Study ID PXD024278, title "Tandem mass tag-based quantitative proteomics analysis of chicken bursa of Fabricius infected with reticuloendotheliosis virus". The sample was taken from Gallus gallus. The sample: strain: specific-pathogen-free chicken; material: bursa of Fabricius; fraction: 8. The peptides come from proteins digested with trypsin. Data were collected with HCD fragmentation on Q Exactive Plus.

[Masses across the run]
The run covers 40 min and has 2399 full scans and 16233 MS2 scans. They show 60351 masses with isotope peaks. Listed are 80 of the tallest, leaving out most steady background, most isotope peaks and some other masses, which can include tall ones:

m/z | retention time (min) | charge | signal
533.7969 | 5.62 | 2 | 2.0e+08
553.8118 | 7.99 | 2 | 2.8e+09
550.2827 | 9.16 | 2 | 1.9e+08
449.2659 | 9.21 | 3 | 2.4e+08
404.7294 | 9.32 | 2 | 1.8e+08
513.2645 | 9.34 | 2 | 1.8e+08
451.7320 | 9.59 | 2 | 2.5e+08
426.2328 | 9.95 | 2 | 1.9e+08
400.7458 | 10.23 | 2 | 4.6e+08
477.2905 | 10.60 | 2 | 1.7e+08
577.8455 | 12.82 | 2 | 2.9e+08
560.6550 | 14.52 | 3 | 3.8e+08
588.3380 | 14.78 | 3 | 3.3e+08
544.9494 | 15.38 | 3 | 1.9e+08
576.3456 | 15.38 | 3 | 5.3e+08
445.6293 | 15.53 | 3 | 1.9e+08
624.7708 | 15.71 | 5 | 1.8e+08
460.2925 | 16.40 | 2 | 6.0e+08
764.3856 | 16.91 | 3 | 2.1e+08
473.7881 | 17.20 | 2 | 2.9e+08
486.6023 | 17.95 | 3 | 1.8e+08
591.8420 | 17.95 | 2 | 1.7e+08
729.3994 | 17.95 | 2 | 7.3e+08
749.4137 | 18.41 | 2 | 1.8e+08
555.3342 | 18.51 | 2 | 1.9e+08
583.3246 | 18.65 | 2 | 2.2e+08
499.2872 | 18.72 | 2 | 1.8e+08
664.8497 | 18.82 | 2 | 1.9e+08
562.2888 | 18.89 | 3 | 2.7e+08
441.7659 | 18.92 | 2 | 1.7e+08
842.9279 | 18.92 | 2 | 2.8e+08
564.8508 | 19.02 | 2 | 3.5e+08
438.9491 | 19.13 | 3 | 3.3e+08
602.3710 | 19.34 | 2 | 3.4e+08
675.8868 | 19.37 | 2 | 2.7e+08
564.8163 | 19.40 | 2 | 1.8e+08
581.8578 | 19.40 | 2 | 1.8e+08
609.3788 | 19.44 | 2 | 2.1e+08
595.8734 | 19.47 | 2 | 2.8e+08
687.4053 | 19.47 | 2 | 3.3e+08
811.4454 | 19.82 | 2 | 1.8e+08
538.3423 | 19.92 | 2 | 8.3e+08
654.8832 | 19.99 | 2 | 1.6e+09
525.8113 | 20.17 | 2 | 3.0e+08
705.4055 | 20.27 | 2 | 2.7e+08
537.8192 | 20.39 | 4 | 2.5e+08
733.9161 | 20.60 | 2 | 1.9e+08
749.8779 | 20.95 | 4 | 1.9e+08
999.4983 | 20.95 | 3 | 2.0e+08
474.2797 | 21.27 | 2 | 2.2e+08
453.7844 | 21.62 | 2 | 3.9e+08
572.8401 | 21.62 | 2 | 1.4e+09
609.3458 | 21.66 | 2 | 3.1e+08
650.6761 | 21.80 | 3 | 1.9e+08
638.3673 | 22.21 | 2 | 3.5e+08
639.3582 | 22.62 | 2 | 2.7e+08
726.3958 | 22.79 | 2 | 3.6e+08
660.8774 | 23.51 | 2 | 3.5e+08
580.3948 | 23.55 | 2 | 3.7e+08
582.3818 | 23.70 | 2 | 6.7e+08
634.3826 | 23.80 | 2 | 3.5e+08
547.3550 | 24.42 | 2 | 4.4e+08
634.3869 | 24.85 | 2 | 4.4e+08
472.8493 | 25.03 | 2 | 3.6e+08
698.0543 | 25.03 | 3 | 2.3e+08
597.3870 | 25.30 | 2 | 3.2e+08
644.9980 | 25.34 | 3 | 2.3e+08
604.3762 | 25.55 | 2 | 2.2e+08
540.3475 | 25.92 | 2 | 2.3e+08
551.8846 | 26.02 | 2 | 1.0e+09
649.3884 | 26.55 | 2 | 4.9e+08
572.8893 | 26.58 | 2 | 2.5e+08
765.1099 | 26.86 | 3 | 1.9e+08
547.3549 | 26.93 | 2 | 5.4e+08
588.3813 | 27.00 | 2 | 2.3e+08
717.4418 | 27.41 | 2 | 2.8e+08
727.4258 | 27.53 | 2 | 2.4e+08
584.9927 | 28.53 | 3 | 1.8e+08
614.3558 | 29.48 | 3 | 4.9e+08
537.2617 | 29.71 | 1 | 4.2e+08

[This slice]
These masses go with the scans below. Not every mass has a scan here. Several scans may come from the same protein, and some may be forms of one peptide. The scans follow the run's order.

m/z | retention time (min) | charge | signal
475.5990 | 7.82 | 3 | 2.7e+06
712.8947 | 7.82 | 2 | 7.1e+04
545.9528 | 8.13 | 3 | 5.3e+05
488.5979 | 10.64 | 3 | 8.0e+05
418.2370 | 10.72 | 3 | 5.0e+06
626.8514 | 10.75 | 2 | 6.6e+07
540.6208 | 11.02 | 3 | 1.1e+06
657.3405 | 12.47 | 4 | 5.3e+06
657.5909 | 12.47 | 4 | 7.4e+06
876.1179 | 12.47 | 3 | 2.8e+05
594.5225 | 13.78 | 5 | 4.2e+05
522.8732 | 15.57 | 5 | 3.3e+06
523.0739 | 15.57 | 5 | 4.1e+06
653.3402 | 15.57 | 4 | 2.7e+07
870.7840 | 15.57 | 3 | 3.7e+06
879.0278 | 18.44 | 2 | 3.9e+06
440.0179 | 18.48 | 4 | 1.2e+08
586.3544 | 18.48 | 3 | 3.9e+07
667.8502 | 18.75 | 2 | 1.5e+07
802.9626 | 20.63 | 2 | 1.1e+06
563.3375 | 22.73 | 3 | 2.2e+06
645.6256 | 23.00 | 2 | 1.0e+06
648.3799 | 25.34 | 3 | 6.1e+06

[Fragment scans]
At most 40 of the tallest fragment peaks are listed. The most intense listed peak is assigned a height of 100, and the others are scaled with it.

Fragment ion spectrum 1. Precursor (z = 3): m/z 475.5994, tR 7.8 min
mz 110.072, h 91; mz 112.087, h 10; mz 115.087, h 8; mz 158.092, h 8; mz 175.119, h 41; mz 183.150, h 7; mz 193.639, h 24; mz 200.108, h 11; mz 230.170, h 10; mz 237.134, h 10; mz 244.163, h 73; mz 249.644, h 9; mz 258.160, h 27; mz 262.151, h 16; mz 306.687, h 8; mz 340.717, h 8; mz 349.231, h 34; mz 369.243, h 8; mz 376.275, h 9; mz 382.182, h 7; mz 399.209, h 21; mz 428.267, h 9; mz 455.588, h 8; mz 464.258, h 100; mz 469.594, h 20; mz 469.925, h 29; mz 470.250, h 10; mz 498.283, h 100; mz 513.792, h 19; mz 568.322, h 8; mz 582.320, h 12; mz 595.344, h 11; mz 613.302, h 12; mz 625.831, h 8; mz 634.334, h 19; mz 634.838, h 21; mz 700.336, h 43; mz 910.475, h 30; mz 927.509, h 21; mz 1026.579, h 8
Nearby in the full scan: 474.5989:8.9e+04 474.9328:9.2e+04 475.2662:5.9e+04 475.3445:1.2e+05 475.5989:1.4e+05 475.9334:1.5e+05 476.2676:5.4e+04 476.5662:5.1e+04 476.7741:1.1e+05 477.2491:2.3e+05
Matched peaks: 175.119 y1, 262.151 y2, 399.209 y3, 200.108 y3²⁺, 498.283 y4, 249.644 y4²⁺, 613.302 y5, 700.336 y6, 910.475 y8, 193.639 b1²⁺, 258.160 b2²⁺, 306.687 b3²⁺, 927.509 b6, 464.258 b6²⁺, 1026.579 b7, 513.792 b7²⁺, 582.320 b8²⁺, 625.831 b9²⁺, 158.092 y1-NH3, 382.182 y3-NH3, 595.344 b3-NH3, 469.594 p-H2O³⁺, 469.925 p-NH3³⁺, 237.134 VH internal, 110.072 Imm-H, 112.087 Imm-R-NH3, 230.170 cleaved tag
Proposed sequence: (+229.16)-REPISDVHSR - 0.99
Protein: Nuclear cap-binding protein subunit 3 (NCBP3, Q5ZM19)

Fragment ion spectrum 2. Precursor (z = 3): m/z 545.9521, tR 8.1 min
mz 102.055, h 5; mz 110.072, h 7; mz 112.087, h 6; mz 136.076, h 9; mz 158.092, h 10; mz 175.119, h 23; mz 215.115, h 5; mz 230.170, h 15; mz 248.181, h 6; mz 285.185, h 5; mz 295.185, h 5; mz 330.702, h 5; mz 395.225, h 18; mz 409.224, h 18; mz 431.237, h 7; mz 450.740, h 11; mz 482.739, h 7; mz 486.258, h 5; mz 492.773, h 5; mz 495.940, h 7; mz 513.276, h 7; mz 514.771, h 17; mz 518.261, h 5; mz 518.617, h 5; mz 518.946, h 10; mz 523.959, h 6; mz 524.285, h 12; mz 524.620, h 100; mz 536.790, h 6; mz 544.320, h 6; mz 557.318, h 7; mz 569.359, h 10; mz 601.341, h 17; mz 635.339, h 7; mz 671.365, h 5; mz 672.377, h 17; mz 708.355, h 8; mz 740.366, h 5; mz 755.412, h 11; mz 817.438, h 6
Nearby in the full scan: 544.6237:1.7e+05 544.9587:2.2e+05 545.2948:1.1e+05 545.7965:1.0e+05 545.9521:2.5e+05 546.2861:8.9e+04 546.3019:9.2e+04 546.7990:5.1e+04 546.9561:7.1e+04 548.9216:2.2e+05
Matched peaks: 175.119 y1, 431.237 y4, 544.320 y5, 601.341 y6, 672.377 y7, 817.438 b6, 409.224 b6²⁺, 482.739 b7²⁺, 518.261 b8²⁺, 158.092 y1-NH3, 215.115 y2-NH3, 755.412 y8-CH4SO, 671.365 b5-NH3, 524.620 p-CH4SO³⁺, 102.055 Imm-E, 112.087 Imm-R-NH3, 230.170 cleaved tag
Proposed sequence: (+229.16)-RGSSAEM(+15.99)AGLQAGR - 0.90
Protein: Phosphatidylinositol-3,4,5-trisphosphate dependent Rac exchange factor 1 (PREX1, A0A8V0ZX63)

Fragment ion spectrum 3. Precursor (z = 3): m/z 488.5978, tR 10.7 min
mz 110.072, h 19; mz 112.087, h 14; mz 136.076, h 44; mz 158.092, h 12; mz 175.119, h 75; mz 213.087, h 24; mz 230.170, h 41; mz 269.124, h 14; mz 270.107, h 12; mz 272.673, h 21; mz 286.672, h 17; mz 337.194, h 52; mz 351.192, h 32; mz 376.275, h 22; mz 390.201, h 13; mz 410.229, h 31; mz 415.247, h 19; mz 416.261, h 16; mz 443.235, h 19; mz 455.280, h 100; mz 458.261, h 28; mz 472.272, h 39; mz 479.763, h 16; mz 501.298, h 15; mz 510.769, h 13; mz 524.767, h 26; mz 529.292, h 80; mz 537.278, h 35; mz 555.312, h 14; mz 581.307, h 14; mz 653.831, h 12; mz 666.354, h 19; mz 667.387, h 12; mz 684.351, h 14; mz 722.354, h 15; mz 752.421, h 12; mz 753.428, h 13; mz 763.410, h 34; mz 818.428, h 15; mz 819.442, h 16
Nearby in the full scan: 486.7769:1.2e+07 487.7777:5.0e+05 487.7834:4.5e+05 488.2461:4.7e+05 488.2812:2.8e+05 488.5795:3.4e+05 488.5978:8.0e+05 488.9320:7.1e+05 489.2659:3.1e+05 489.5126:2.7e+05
Matched peaks: 175.119 y1, 416.261 y3, 666.354 y5, 763.410 y6, 286.672 b3²⁺, 351.192 b4²⁺, 443.235 b6²⁺, 524.767 b7²⁺, 581.307 b8²⁺, 158.092 y1-NH3, 555.312 b3-NH3, 684.351 b4-NH3, 112.087 Imm-R-NH3, 136.076 Imm-Y, 230.170 cleaved tag
Proposed sequence: (+229.16)-RGEEPSYLQR - 0.99
Protein: Pleckstrin homology and RhoGEF domain containing G3 (PLEKHG3, A0A8V0ZJF4)

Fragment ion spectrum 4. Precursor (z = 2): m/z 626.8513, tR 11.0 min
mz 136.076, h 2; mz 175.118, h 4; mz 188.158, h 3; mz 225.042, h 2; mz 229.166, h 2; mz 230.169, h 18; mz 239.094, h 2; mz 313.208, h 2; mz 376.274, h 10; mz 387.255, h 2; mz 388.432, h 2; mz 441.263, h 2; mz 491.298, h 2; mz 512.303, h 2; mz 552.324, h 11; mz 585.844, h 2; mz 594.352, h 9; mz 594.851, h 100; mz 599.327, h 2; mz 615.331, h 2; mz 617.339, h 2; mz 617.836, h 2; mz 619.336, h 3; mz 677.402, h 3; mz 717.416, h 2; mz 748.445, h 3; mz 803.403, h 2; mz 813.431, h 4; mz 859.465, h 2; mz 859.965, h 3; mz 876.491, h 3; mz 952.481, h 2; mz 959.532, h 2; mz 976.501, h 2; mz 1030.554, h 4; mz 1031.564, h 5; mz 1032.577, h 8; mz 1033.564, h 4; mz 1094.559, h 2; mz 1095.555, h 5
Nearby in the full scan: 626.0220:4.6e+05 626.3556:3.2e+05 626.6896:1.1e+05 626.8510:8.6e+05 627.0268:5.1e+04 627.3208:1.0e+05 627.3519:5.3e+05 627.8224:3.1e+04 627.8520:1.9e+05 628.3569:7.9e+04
Matched peaks: 376.274 y1, 491.298 y2, 677.402 y4, 748.445 y5, 876.491 y6, 859.465 y6-NH3, 441.263 b2-CH4SO, 512.303 b3-CH4SO, 813.431 b6-CH4SO, 594.851 p-CH4SO²⁺, 617.836 p-H2O²⁺, 230.169 cleaved tag
Proposed sequence: (+229.16)-M(+15.99)QASVDK(+229.16) - 0.90
Protein: Nucleophosmin (NPM1, P16039)

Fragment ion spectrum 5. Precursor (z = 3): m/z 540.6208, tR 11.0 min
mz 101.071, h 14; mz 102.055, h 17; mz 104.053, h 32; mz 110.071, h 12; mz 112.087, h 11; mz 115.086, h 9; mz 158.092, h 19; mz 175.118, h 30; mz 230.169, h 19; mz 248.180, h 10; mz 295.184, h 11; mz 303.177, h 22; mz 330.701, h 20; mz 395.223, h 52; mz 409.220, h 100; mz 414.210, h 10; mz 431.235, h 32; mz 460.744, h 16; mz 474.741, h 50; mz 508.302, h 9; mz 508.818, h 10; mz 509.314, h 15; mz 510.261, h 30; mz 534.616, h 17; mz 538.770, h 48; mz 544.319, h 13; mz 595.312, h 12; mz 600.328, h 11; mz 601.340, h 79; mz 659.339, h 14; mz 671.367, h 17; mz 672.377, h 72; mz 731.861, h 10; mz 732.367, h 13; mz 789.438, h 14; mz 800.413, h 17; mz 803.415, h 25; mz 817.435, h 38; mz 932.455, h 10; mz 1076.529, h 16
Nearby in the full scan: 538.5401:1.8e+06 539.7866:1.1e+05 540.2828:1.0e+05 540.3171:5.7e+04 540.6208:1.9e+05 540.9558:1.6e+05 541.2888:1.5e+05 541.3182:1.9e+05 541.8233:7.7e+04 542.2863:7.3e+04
Compared with scan 2, the neutral mass is about 15.99 Da lighter. The peaks in common include scan 2's b6, b6²⁺, y1, y4, y5, y6 and y7. Moved by the same mass, divided by the ion's charge: scan 2's b7²⁺ to 474.741, b8²⁺ to 510.261.
Matched peaks: 175.118 y1, 303.177 y3, 431.235 y4, 544.319 y5, 601.340 y6, 672.377 y7, 803.415 y8, 932.455 y9, 817.435 b6, 409.220 b6²⁺, 474.741 b7²⁺, 510.261 b8²⁺, 1076.529 b9, 538.770 b9²⁺, 595.312 b10²⁺, 659.339 b11²⁺, 158.092 y1-NH3, 414.210 y4-NH3, 600.328 b4-NH3, 671.367 b5-NH3, 800.413 b6-NH3, 789.438 a6, 534.616 p-H2O³⁺, 101.071 Imm-Q, 102.055 Imm-E, 104.053 Imm-M, 112.087 Imm-R-NH3, 230.169 cleaved tag
Proposed sequence: (+229.16)-RGSSAEMAGLQAGR - 0.99
Protein: Phosphatidylinositol-3,4,5-trisphosphate dependent Rac exchange factor 1 (PREX1, A0A8V0ZX63)

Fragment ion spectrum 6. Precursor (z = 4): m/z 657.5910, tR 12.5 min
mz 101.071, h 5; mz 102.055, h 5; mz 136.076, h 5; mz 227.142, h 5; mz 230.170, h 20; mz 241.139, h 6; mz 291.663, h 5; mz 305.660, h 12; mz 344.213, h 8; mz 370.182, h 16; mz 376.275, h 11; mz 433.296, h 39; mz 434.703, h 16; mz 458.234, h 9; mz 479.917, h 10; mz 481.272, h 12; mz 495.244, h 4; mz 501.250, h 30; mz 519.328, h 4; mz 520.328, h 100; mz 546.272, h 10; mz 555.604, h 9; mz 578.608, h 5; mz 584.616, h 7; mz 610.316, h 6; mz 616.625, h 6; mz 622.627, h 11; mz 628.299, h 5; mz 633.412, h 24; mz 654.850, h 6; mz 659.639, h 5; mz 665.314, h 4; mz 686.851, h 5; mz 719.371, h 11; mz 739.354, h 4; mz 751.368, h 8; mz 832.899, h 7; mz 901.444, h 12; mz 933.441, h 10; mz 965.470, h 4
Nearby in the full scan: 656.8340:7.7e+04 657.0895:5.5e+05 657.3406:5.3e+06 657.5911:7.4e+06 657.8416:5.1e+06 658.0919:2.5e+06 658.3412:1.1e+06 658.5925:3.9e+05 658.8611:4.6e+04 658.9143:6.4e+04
Matched peaks: 376.275 y1, 433.296 y2, 520.328 y3, 633.412 y4, 344.213 b1, 481.272 b2, 241.139 b2²⁺, 610.316 b3, 305.660 b3²⁺, 739.354 b4, 370.182 b4²⁺, 434.703 b5²⁺, 686.851 b7²⁺, 458.234 b7³⁺, 751.368 b8²⁺, 501.250 b8³⁺, 832.899 b9²⁺, 555.604 b9³⁺, 584.616 b10³⁺, 933.441 b11²⁺, 622.627 b11³⁺, 665.314 b12³⁺, 101.071 Imm-Q, 102.055 Imm-E, 136.076 Imm-Y, 230.170 cleaved tag
Proposed sequence: (+229.16)-NHEEEM(+15.99)K(+229.16)EYSNQLSGK(+229.16) via the M+1 peak - 0.99
Protein: Keratin 13 (KRT13, A0A8V0ZK24) (or a close relative)

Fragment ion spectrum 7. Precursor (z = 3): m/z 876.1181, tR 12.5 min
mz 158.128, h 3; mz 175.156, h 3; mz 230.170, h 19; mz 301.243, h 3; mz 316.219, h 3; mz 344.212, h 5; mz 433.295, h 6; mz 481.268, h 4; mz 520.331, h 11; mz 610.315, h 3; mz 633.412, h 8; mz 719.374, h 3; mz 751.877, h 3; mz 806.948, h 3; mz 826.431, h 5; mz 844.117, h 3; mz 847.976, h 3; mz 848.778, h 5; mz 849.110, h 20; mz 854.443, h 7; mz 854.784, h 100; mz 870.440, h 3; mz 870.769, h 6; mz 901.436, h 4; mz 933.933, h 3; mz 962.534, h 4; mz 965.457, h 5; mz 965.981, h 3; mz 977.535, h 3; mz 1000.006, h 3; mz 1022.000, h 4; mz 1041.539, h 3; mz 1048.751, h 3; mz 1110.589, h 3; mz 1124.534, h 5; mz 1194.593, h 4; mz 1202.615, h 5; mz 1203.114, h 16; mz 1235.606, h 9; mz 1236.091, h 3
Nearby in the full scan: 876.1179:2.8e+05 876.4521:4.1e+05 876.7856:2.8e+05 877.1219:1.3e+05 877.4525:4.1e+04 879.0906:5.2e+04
Matched peaks: 433.295 y2, 520.331 y3, 633.412 y4, 962.534 y7, 344.212 b1, 481.268 b2, 610.315 b3, 1000.006 y13-H2O²⁺, 316.219 a1, 854.784 p-CH4SO³⁺, 870.440 p-NH3³⁺, 230.170 cleaved tag, 870.769 p-NH3³⁺ isotope
Proposed sequence: (+229.16)-NHEEEM(+15.99)K(+229.16)EYSNQLSGK(+229.16) - 0.90
Protein: Keratin 13 (KRT13, A0A8V0ZK24) (or a close relative)

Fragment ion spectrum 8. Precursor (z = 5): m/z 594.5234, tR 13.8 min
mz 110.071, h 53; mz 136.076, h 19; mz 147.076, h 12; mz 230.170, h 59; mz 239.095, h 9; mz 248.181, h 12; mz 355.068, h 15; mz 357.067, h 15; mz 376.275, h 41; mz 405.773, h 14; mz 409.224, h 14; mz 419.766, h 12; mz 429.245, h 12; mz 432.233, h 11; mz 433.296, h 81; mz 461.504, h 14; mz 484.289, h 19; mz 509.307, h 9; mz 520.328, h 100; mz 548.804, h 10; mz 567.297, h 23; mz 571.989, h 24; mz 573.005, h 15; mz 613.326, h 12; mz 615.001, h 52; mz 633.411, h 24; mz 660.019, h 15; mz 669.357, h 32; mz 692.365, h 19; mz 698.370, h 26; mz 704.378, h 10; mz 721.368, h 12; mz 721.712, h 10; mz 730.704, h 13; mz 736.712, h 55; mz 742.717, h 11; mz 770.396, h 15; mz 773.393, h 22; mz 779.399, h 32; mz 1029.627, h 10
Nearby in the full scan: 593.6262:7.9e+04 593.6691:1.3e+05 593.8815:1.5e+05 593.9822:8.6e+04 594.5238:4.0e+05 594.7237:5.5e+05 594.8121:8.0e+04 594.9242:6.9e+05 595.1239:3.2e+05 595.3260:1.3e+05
Relative to scan 7, the neutral mass is about 342.25 Da heavier. The peaks in common include that scan's y2, y3 and y4.
Matched peaks: 376.275 y1, 433.296 y2, 520.328 y3, 633.411 y4, 419.766 b3²⁺, 484.289 b4²⁺, 548.804 b5²⁺, 613.326 b6²⁺, 409.224 b6³⁺, 571.989 b8³⁺, 615.001 b9³⁺, 669.357 b10³⁺, 698.370 b11³⁺, 736.712 b12³⁺, 779.399 b13³⁺, 110.071 Imm-H, 136.076 Imm-Y, 230.170 cleaved tag
Proposed sequence: (+229.16)-K(+229.16)NHEEEMK(+229.16)EYSN(+0.98)QLSGK(+229.16) - 0.65; or (+229.16)-K(+229.16)NHEEEMK(+229.16)EYSNQ(+0.98)LSGK(+229.16) - 0.20
Protein: Keratin 13 (KRT13, A0A8V0ZK24) (or a close relative)

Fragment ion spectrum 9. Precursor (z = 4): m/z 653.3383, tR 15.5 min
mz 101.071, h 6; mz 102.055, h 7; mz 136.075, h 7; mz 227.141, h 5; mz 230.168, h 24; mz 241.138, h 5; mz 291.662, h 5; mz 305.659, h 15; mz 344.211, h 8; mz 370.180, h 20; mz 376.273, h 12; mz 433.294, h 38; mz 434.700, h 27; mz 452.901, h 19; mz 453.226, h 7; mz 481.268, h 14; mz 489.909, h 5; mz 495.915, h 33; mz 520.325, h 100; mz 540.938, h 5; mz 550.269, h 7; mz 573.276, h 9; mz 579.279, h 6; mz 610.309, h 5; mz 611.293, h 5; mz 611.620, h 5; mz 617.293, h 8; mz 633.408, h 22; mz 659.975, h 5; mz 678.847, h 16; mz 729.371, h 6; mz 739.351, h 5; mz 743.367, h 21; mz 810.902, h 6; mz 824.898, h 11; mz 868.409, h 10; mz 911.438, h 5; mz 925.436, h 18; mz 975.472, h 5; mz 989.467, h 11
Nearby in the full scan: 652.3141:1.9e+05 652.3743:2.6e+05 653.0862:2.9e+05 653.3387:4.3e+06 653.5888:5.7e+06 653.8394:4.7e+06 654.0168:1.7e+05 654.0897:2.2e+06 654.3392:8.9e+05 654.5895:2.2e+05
Relative to scan 7, this peptide measures about 16.01 Da lighter. Recurring here: that scan's b1, b2, b3, y2, y3 and y4.
Matched peaks: 376.273 y1, 433.294 y2, 520.325 y3, 633.408 y4, 344.211 b1, 481.268 b2, 241.138 b2²⁺, 610.309 b3, 305.659 b3²⁺, 739.351 b4, 370.180 b4²⁺, 434.700 b5²⁺, 678.847 b7²⁺, 452.901 b7³⁺, 743.367 b8²⁺, 495.915 b8³⁺, 824.898 b9²⁺, 550.269 b9³⁺, 579.279 b10³⁺, 925.436 b11²⁺, 617.293 b11³⁺, 989.467 b12²⁺, 659.975 b12³⁺, 101.071 Imm-Q, 102.055 Imm-E, 136.075 Imm-Y, 230.168 cleaved tag
Proposed sequence: (+229.16)-NHEEEMK(+229.16)EYSNQLSGK(+229.16) - 0.99
Protein: Keratin 13 (KRT13, A0A8V0ZK24) (or a close relative)

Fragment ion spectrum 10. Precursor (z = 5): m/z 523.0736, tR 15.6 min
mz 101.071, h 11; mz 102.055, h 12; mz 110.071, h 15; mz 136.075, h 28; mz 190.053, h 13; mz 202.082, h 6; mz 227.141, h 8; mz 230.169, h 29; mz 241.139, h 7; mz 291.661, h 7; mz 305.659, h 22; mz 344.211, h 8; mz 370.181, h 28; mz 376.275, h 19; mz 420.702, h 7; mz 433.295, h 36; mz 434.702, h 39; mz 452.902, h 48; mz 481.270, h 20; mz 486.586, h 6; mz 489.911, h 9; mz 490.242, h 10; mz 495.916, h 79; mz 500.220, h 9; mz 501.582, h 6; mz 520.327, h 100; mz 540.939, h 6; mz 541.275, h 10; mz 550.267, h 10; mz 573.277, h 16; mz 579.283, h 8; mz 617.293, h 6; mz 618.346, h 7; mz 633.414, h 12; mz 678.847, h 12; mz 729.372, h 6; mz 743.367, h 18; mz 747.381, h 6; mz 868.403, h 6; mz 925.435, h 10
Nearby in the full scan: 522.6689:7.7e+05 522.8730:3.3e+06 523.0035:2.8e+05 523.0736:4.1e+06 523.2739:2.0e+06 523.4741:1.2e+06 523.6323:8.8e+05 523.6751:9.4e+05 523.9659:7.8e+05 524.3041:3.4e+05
Matched peaks: 376.275 y1, 433.295 y2, 520.327 y3, 633.414 y4, 344.211 b1, 481.270 b2, 241.139 b2²⁺, 305.659 b3²⁺, 370.181 b4²⁺, 868.403 b5, 434.702 b5²⁺, 500.220 b6²⁺, 678.847 b7²⁺, 452.902 b7³⁺, 743.367 b8²⁺, 495.916 b8³⁺, 550.267 b9³⁺, 579.283 b10³⁺, 925.435 b11²⁺, 617.293 b11³⁺, 202.082 SN internal, 618.346 EMK(+229.16) internal, 101.071 Imm-Q, 102.055 Imm-E, 110.071 Imm-H, 136.075 Imm-Y, 230.169 cleaved tag
Proposed sequence: (+229.16)-NHEEEMK(+229.16)EYSNQLSGK(+229.16) via the M+1 peak - 0.95
Protein: Keratin 13 (KRT13, A0A8V0ZK24) (or a close relative)

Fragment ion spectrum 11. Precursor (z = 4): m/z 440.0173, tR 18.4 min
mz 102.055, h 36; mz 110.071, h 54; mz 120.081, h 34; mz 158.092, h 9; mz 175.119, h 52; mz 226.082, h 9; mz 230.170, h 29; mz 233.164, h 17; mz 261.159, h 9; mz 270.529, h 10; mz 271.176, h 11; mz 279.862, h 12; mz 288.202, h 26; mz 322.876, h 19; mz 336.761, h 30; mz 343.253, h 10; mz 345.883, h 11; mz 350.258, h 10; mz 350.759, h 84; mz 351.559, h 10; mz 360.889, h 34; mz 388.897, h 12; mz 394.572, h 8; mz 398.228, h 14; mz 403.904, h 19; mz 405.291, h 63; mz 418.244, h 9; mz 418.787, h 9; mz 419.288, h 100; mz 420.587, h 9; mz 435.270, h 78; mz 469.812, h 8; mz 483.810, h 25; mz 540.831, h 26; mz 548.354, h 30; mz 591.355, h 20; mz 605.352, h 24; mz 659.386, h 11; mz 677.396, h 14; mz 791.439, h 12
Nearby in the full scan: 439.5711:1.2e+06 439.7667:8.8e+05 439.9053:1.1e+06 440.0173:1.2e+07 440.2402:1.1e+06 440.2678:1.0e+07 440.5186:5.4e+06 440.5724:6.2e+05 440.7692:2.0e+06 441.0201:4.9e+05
Matched peaks: 175.119 y1, 288.202 y2, 435.270 y3, 548.354 y4, 677.396 y5, 791.439 y6, 343.253 b1, 350.759 b2²⁺, 419.288 b3²⁺, 279.862 b3³⁺, 483.810 b4²⁺, 322.876 b4³⁺, 540.831 b5²⁺, 360.889 b5³⁺, 605.352 b6²⁺, 403.904 b6³⁺, 158.092 y1-NH3, 271.176 y2-NH3, 418.244 y3-NH3, 659.386 y5-H2O, 233.164 LF-CO internal, 261.159 LF internal, 102.055 Imm-E, 110.071 Imm-H, 120.081 Imm-F, 230.170 cleaved tag
Proposed sequence: (+229.16)-LK(+229.16)HENELFLR - 0.99
Protein: Keratin 13 (KRT13, A0A8V0ZK24) (or a close relative)

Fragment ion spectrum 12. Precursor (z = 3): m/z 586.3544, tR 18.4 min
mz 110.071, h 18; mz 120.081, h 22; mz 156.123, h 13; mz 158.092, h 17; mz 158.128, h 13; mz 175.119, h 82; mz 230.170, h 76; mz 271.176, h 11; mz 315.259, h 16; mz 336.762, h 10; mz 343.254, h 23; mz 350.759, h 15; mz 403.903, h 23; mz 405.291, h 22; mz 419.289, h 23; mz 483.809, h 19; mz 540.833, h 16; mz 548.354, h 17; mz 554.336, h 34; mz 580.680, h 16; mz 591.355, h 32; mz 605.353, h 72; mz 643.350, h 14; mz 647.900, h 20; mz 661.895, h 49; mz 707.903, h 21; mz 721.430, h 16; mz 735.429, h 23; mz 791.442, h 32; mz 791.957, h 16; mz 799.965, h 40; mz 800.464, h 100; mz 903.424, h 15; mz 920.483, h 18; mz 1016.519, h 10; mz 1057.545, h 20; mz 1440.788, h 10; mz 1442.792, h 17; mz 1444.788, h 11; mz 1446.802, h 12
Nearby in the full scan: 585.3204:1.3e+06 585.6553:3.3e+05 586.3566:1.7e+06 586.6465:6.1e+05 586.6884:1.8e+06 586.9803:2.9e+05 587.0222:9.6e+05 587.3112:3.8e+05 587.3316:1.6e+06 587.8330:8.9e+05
Same neutral mass as scan 11, at another charge and at about the same time. The peaks in common include scan 11's b2²⁺, b3²⁺, b4²⁺, b5²⁺, b6²⁺, y1, y4 and y6.
Matched peaks: 175.119 y1, 548.354 y4, 791.442 y6, 920.483 y7, 1057.545 y8, 707.903 y9²⁺, 343.254 b1, 350.759 b2²⁺, 419.289 b3²⁺, 483.809 b4²⁺, 540.833 b5²⁺, 605.353 b6²⁺, 661.895 b7²⁺, 735.429 b8²⁺, 158.092 y1-NH3, 271.176 y2-NH3, 315.259 a1, 580.680 p-NH3³⁺, 110.071 Imm-H, 120.081 Imm-F, 230.170 cleaved tag
Proposed sequence: (+229.16)-LK(+229.16)HENELFLR - 0.99
Protein: Keratin 13 (KRT13, A0A8V0ZK24) (or a close relative)

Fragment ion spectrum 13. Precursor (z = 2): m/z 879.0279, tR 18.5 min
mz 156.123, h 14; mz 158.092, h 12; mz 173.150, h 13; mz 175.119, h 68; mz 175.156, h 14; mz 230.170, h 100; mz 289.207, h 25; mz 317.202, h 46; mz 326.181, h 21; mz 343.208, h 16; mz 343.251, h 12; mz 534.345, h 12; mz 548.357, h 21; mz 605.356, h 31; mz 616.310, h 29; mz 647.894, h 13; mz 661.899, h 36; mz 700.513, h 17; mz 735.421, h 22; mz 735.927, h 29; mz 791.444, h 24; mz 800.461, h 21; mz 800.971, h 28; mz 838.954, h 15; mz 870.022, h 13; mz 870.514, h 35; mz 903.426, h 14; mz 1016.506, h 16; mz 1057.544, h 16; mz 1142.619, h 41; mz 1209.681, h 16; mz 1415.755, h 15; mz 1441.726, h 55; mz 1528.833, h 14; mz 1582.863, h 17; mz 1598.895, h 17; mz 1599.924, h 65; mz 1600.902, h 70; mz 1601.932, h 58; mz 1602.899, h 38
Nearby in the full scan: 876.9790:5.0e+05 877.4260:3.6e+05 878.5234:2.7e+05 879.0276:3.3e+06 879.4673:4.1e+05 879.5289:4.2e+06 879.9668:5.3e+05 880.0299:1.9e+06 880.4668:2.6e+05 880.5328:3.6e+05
The same neutral mass as scan 12, in a different charge state and at about the same time. The peaks in common include scan 12's b1, b6²⁺, b7²⁺, b8²⁺, y1, y4, y6 and y8.
Matched peaks: 175.119 y1, 548.357 y4, 791.444 y6, 1057.544 y8, 343.251 b1, 700.513 b2, 1209.681 b6, 605.356 b6²⁺, 661.899 b7²⁺, 735.421 b8²⁺, 158.092 y1-NH3, 870.022 p-H2O²⁺, 870.514 p-NH3²⁺, 230.170 cleaved tag, 735.927 b8²⁺ isotope
Proposed sequence: (+229.16)-LK(+229.16)HENELFLR - 0.99
Protein: Keratin 13 (KRT13, A0A8V0ZK24) (or a close relative)

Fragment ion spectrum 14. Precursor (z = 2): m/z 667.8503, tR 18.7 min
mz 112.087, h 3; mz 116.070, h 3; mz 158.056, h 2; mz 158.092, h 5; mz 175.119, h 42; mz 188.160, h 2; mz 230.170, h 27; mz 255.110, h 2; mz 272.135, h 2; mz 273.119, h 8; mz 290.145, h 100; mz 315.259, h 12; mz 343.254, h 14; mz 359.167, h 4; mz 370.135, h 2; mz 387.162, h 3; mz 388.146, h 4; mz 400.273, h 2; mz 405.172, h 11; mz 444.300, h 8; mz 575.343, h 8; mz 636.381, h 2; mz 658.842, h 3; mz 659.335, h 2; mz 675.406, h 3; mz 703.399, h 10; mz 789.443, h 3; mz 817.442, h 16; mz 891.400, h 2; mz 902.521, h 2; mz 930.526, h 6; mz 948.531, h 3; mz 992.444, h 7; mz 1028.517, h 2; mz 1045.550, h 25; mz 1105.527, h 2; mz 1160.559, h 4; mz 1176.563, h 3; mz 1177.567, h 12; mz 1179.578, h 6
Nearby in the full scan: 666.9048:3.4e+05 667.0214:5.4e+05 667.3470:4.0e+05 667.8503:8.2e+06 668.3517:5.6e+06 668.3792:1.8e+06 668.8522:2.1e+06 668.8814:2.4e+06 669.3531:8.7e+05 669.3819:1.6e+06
Matched peaks: 175.119 y1, 290.145 y2, 405.172 y3, 891.400 y7, 992.444 y8, 343.254 b1, 444.300 b2, 575.343 b3, 703.399 b4, 817.442 b5, 930.526 b6, 1045.550 b7, 158.092 y1-NH3, 272.135 y2-H2O, 273.119 y2-NH3, 387.162 y3-H2O, 388.146 y3-NH3, 1028.517 b7-NH3, 315.259 a1, 675.406 a4, 789.443 a5, 658.842 p-H2O²⁺, 659.335 p-NH3²⁺, 112.087 Imm-R-NH3, 230.170 cleaved tag
Proposed sequence: (+229.16)-LTMQNLN(+0.98)DR - 0.50; or (+229.16)-ITMQNLN(+0.98)DR - 0.50
Mass alone cannot separate the I and L versions.
Protein: Keratin 13 (KRT13, A0A8V0ZK24) (or a close relative)

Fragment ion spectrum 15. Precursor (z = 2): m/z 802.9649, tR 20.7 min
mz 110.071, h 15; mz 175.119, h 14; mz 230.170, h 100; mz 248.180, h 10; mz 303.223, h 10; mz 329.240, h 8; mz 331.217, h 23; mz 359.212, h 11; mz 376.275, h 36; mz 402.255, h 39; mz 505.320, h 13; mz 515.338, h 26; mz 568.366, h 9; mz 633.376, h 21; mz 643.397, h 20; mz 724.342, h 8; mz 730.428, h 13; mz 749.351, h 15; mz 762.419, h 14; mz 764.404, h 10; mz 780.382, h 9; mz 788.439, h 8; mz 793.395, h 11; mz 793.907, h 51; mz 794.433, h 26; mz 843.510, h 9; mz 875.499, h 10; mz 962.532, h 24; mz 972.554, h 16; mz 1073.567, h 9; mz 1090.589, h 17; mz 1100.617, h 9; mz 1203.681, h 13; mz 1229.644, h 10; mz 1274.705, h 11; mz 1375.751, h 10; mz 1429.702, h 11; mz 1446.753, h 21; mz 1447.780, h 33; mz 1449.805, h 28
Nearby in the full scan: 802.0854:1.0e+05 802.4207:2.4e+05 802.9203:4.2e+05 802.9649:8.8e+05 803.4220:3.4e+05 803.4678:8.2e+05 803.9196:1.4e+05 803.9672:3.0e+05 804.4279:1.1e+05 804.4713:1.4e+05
Matched peaks: 376.275 y1, 505.320 y2, 633.376 y3, 762.419 y4, 875.499 y5, 962.532 y6, 1090.589 y7, 1203.681 y8, 1274.705 y9, 331.217 b1, 402.255 b2, 515.338 b3, 643.397 b4, 730.428 b5, 843.510 b6, 972.554 b7, 1100.617 b8, 1229.644 b9, 1073.567 y7-NH3, 303.223 a1, 230.170 cleaved tag
Proposed sequence: (+229.16)-TAIQSLEQEK(+229.16) - 0.99
Protein: TBC1 domain family member 4 (TBC1D4, A0A8V0X8Z0)

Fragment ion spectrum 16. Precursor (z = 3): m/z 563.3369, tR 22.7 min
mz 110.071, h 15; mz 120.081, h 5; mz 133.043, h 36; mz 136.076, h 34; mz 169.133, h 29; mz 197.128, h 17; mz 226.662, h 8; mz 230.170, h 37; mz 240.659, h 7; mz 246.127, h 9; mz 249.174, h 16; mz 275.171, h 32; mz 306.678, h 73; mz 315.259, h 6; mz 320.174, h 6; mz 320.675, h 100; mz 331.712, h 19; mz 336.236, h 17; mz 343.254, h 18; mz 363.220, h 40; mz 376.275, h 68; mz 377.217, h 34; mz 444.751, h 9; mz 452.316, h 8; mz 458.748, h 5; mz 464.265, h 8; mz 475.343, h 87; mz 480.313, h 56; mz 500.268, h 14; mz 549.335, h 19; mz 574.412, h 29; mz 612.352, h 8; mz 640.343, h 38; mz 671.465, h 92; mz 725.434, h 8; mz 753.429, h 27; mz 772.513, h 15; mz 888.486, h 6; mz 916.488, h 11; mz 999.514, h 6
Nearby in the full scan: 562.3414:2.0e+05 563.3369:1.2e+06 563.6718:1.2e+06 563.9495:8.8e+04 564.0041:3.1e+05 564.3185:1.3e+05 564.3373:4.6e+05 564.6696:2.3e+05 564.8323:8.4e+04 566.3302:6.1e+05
Matched peaks: 376.275 y1, 475.343 y2, 574.412 y3, 671.465 y4, 336.236 y4²⁺, 772.513 y5, 343.254 b1, 480.313 b2, 240.659 b2²⁺, 640.343 b3, 320.675 b3²⁺, 753.429 b4, 377.217 b4²⁺, 916.488 b5, 458.748 b5²⁺, 500.268 b6-H2O²⁺, 315.259 a1, 452.316 a2, 612.352 a3, 725.434 a4, 169.133 PV-CO internal, 197.128 PV internal, 110.071 Imm-H, 133.043 Imm-C(cam), 136.076 Imm-Y, 230.170 cleaved tag
Proposed sequence: (+229.16)-LHC(+57.02)LYTPVVK(+229.16) - 0.99
Protein: Phosphatidylinositol-3,4,5-trisphosphate dependent Rac exchange factor 1 (PREX1, A0A8V0ZX63)

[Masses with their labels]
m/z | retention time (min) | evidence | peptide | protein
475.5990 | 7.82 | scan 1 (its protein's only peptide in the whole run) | (+229.16)-REPISDVHSR | NCBP3 (rests on one peptide)
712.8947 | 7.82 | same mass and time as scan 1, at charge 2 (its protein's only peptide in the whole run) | (+229.16)-REPISDVHSR | NCBP3 (rests on one peptide)
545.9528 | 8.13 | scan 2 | (+229.16)-RGSSAEM(+15.99)AGLQAGR | PREX1
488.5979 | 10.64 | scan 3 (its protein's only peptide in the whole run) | (+229.16)-RGEEPSYLQR | PLEKHG3 (rests on one peptide)
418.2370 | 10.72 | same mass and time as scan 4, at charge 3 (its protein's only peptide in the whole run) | (+229.16)-M(+15.99)QASVDK(+229.16) | NPM1 (rests on one peptide)
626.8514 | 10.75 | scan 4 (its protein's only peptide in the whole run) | (+229.16)-M(+15.99)QASVDK(+229.16) | NPM1 (rests on one peptide)
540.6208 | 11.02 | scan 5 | (+229.16)-RGSSAEMAGLQAGR | PREX1
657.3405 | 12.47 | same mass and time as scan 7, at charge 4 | (+229.16)-NHEEEM(+15.99)K(+229.16)EYSNQLSGK(+229.16) | KRT13 (or a close relative)
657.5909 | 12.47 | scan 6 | (+229.16)-NHEEEM(+15.99)K(+229.16)EYSNQLSGK(+229.16) via the M+1 peak | KRT13 (or a close relative)
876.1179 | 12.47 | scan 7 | (+229.16)-NHEEEM(+15.99)K(+229.16)EYSNQLSGK(+229.16) | KRT13 (or a close relative)
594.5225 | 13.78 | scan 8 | (+229.16)-K(+229.16)NHEEEMK(+229.16)EYSN(+0.98)QLSGK(+229.16) (uncertain) | KRT13 (or a close relative)
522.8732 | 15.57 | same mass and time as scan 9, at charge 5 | (+229.16)-NHEEEMK(+229.16)EYSNQLSGK(+229.16) | KRT13 (or a close relative)
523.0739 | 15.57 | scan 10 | (+229.16)-NHEEEMK(+229.16)EYSNQLSGK(+229.16) via the M+1 peak | KRT13 (or a close relative)
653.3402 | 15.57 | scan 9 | (+229.16)-NHEEEMK(+229.16)EYSNQLSGK(+229.16) | KRT13 (or a close relative)
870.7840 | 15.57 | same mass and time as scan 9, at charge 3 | (+229.16)-NHEEEMK(+229.16)EYSNQLSGK(+229.16) | KRT13 (or a close relative)
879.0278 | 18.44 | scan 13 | (+229.16)-LK(+229.16)HENELFLR | KRT13 (or a close relative)
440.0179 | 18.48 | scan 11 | (+229.16)-LK(+229.16)HENELFLR | KRT13 (or a close relative)
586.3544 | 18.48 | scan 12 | (+229.16)-LK(+229.16)HENELFLR | KRT13 (or a close relative)
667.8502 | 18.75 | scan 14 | (+229.16)-LTMQNLN(+0.98)DR (I or L uncertain) | KRT13 (or a close relative)
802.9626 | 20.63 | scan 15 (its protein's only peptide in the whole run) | (+229.16)-TAIQSLEQEK(+229.16) | TBC1D4 (rests on one peptide)
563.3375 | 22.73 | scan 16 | (+229.16)-LHC(+57.02)LYTPVVK(+229.16) | PREX1
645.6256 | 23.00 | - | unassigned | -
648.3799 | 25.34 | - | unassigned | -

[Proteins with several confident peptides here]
- Scans 2, 5 and 16: 2 peptides of Phosphatidylinositol-3,4,5-trisphosphate dependent Rac exchange factor 1 (PREX1, A0A8V0ZX63). These scans cover residues 502-511 and 634-647 of its 1656 residues.
- Scans 6, 7, 8, 9, 10, 11, 12, 13 and 14: 4 peptides of Keratin 13 (KRT13, A0A8V0ZK24). These scans cover residues 121-129, 207-216 and 256-272 of its 465 residues.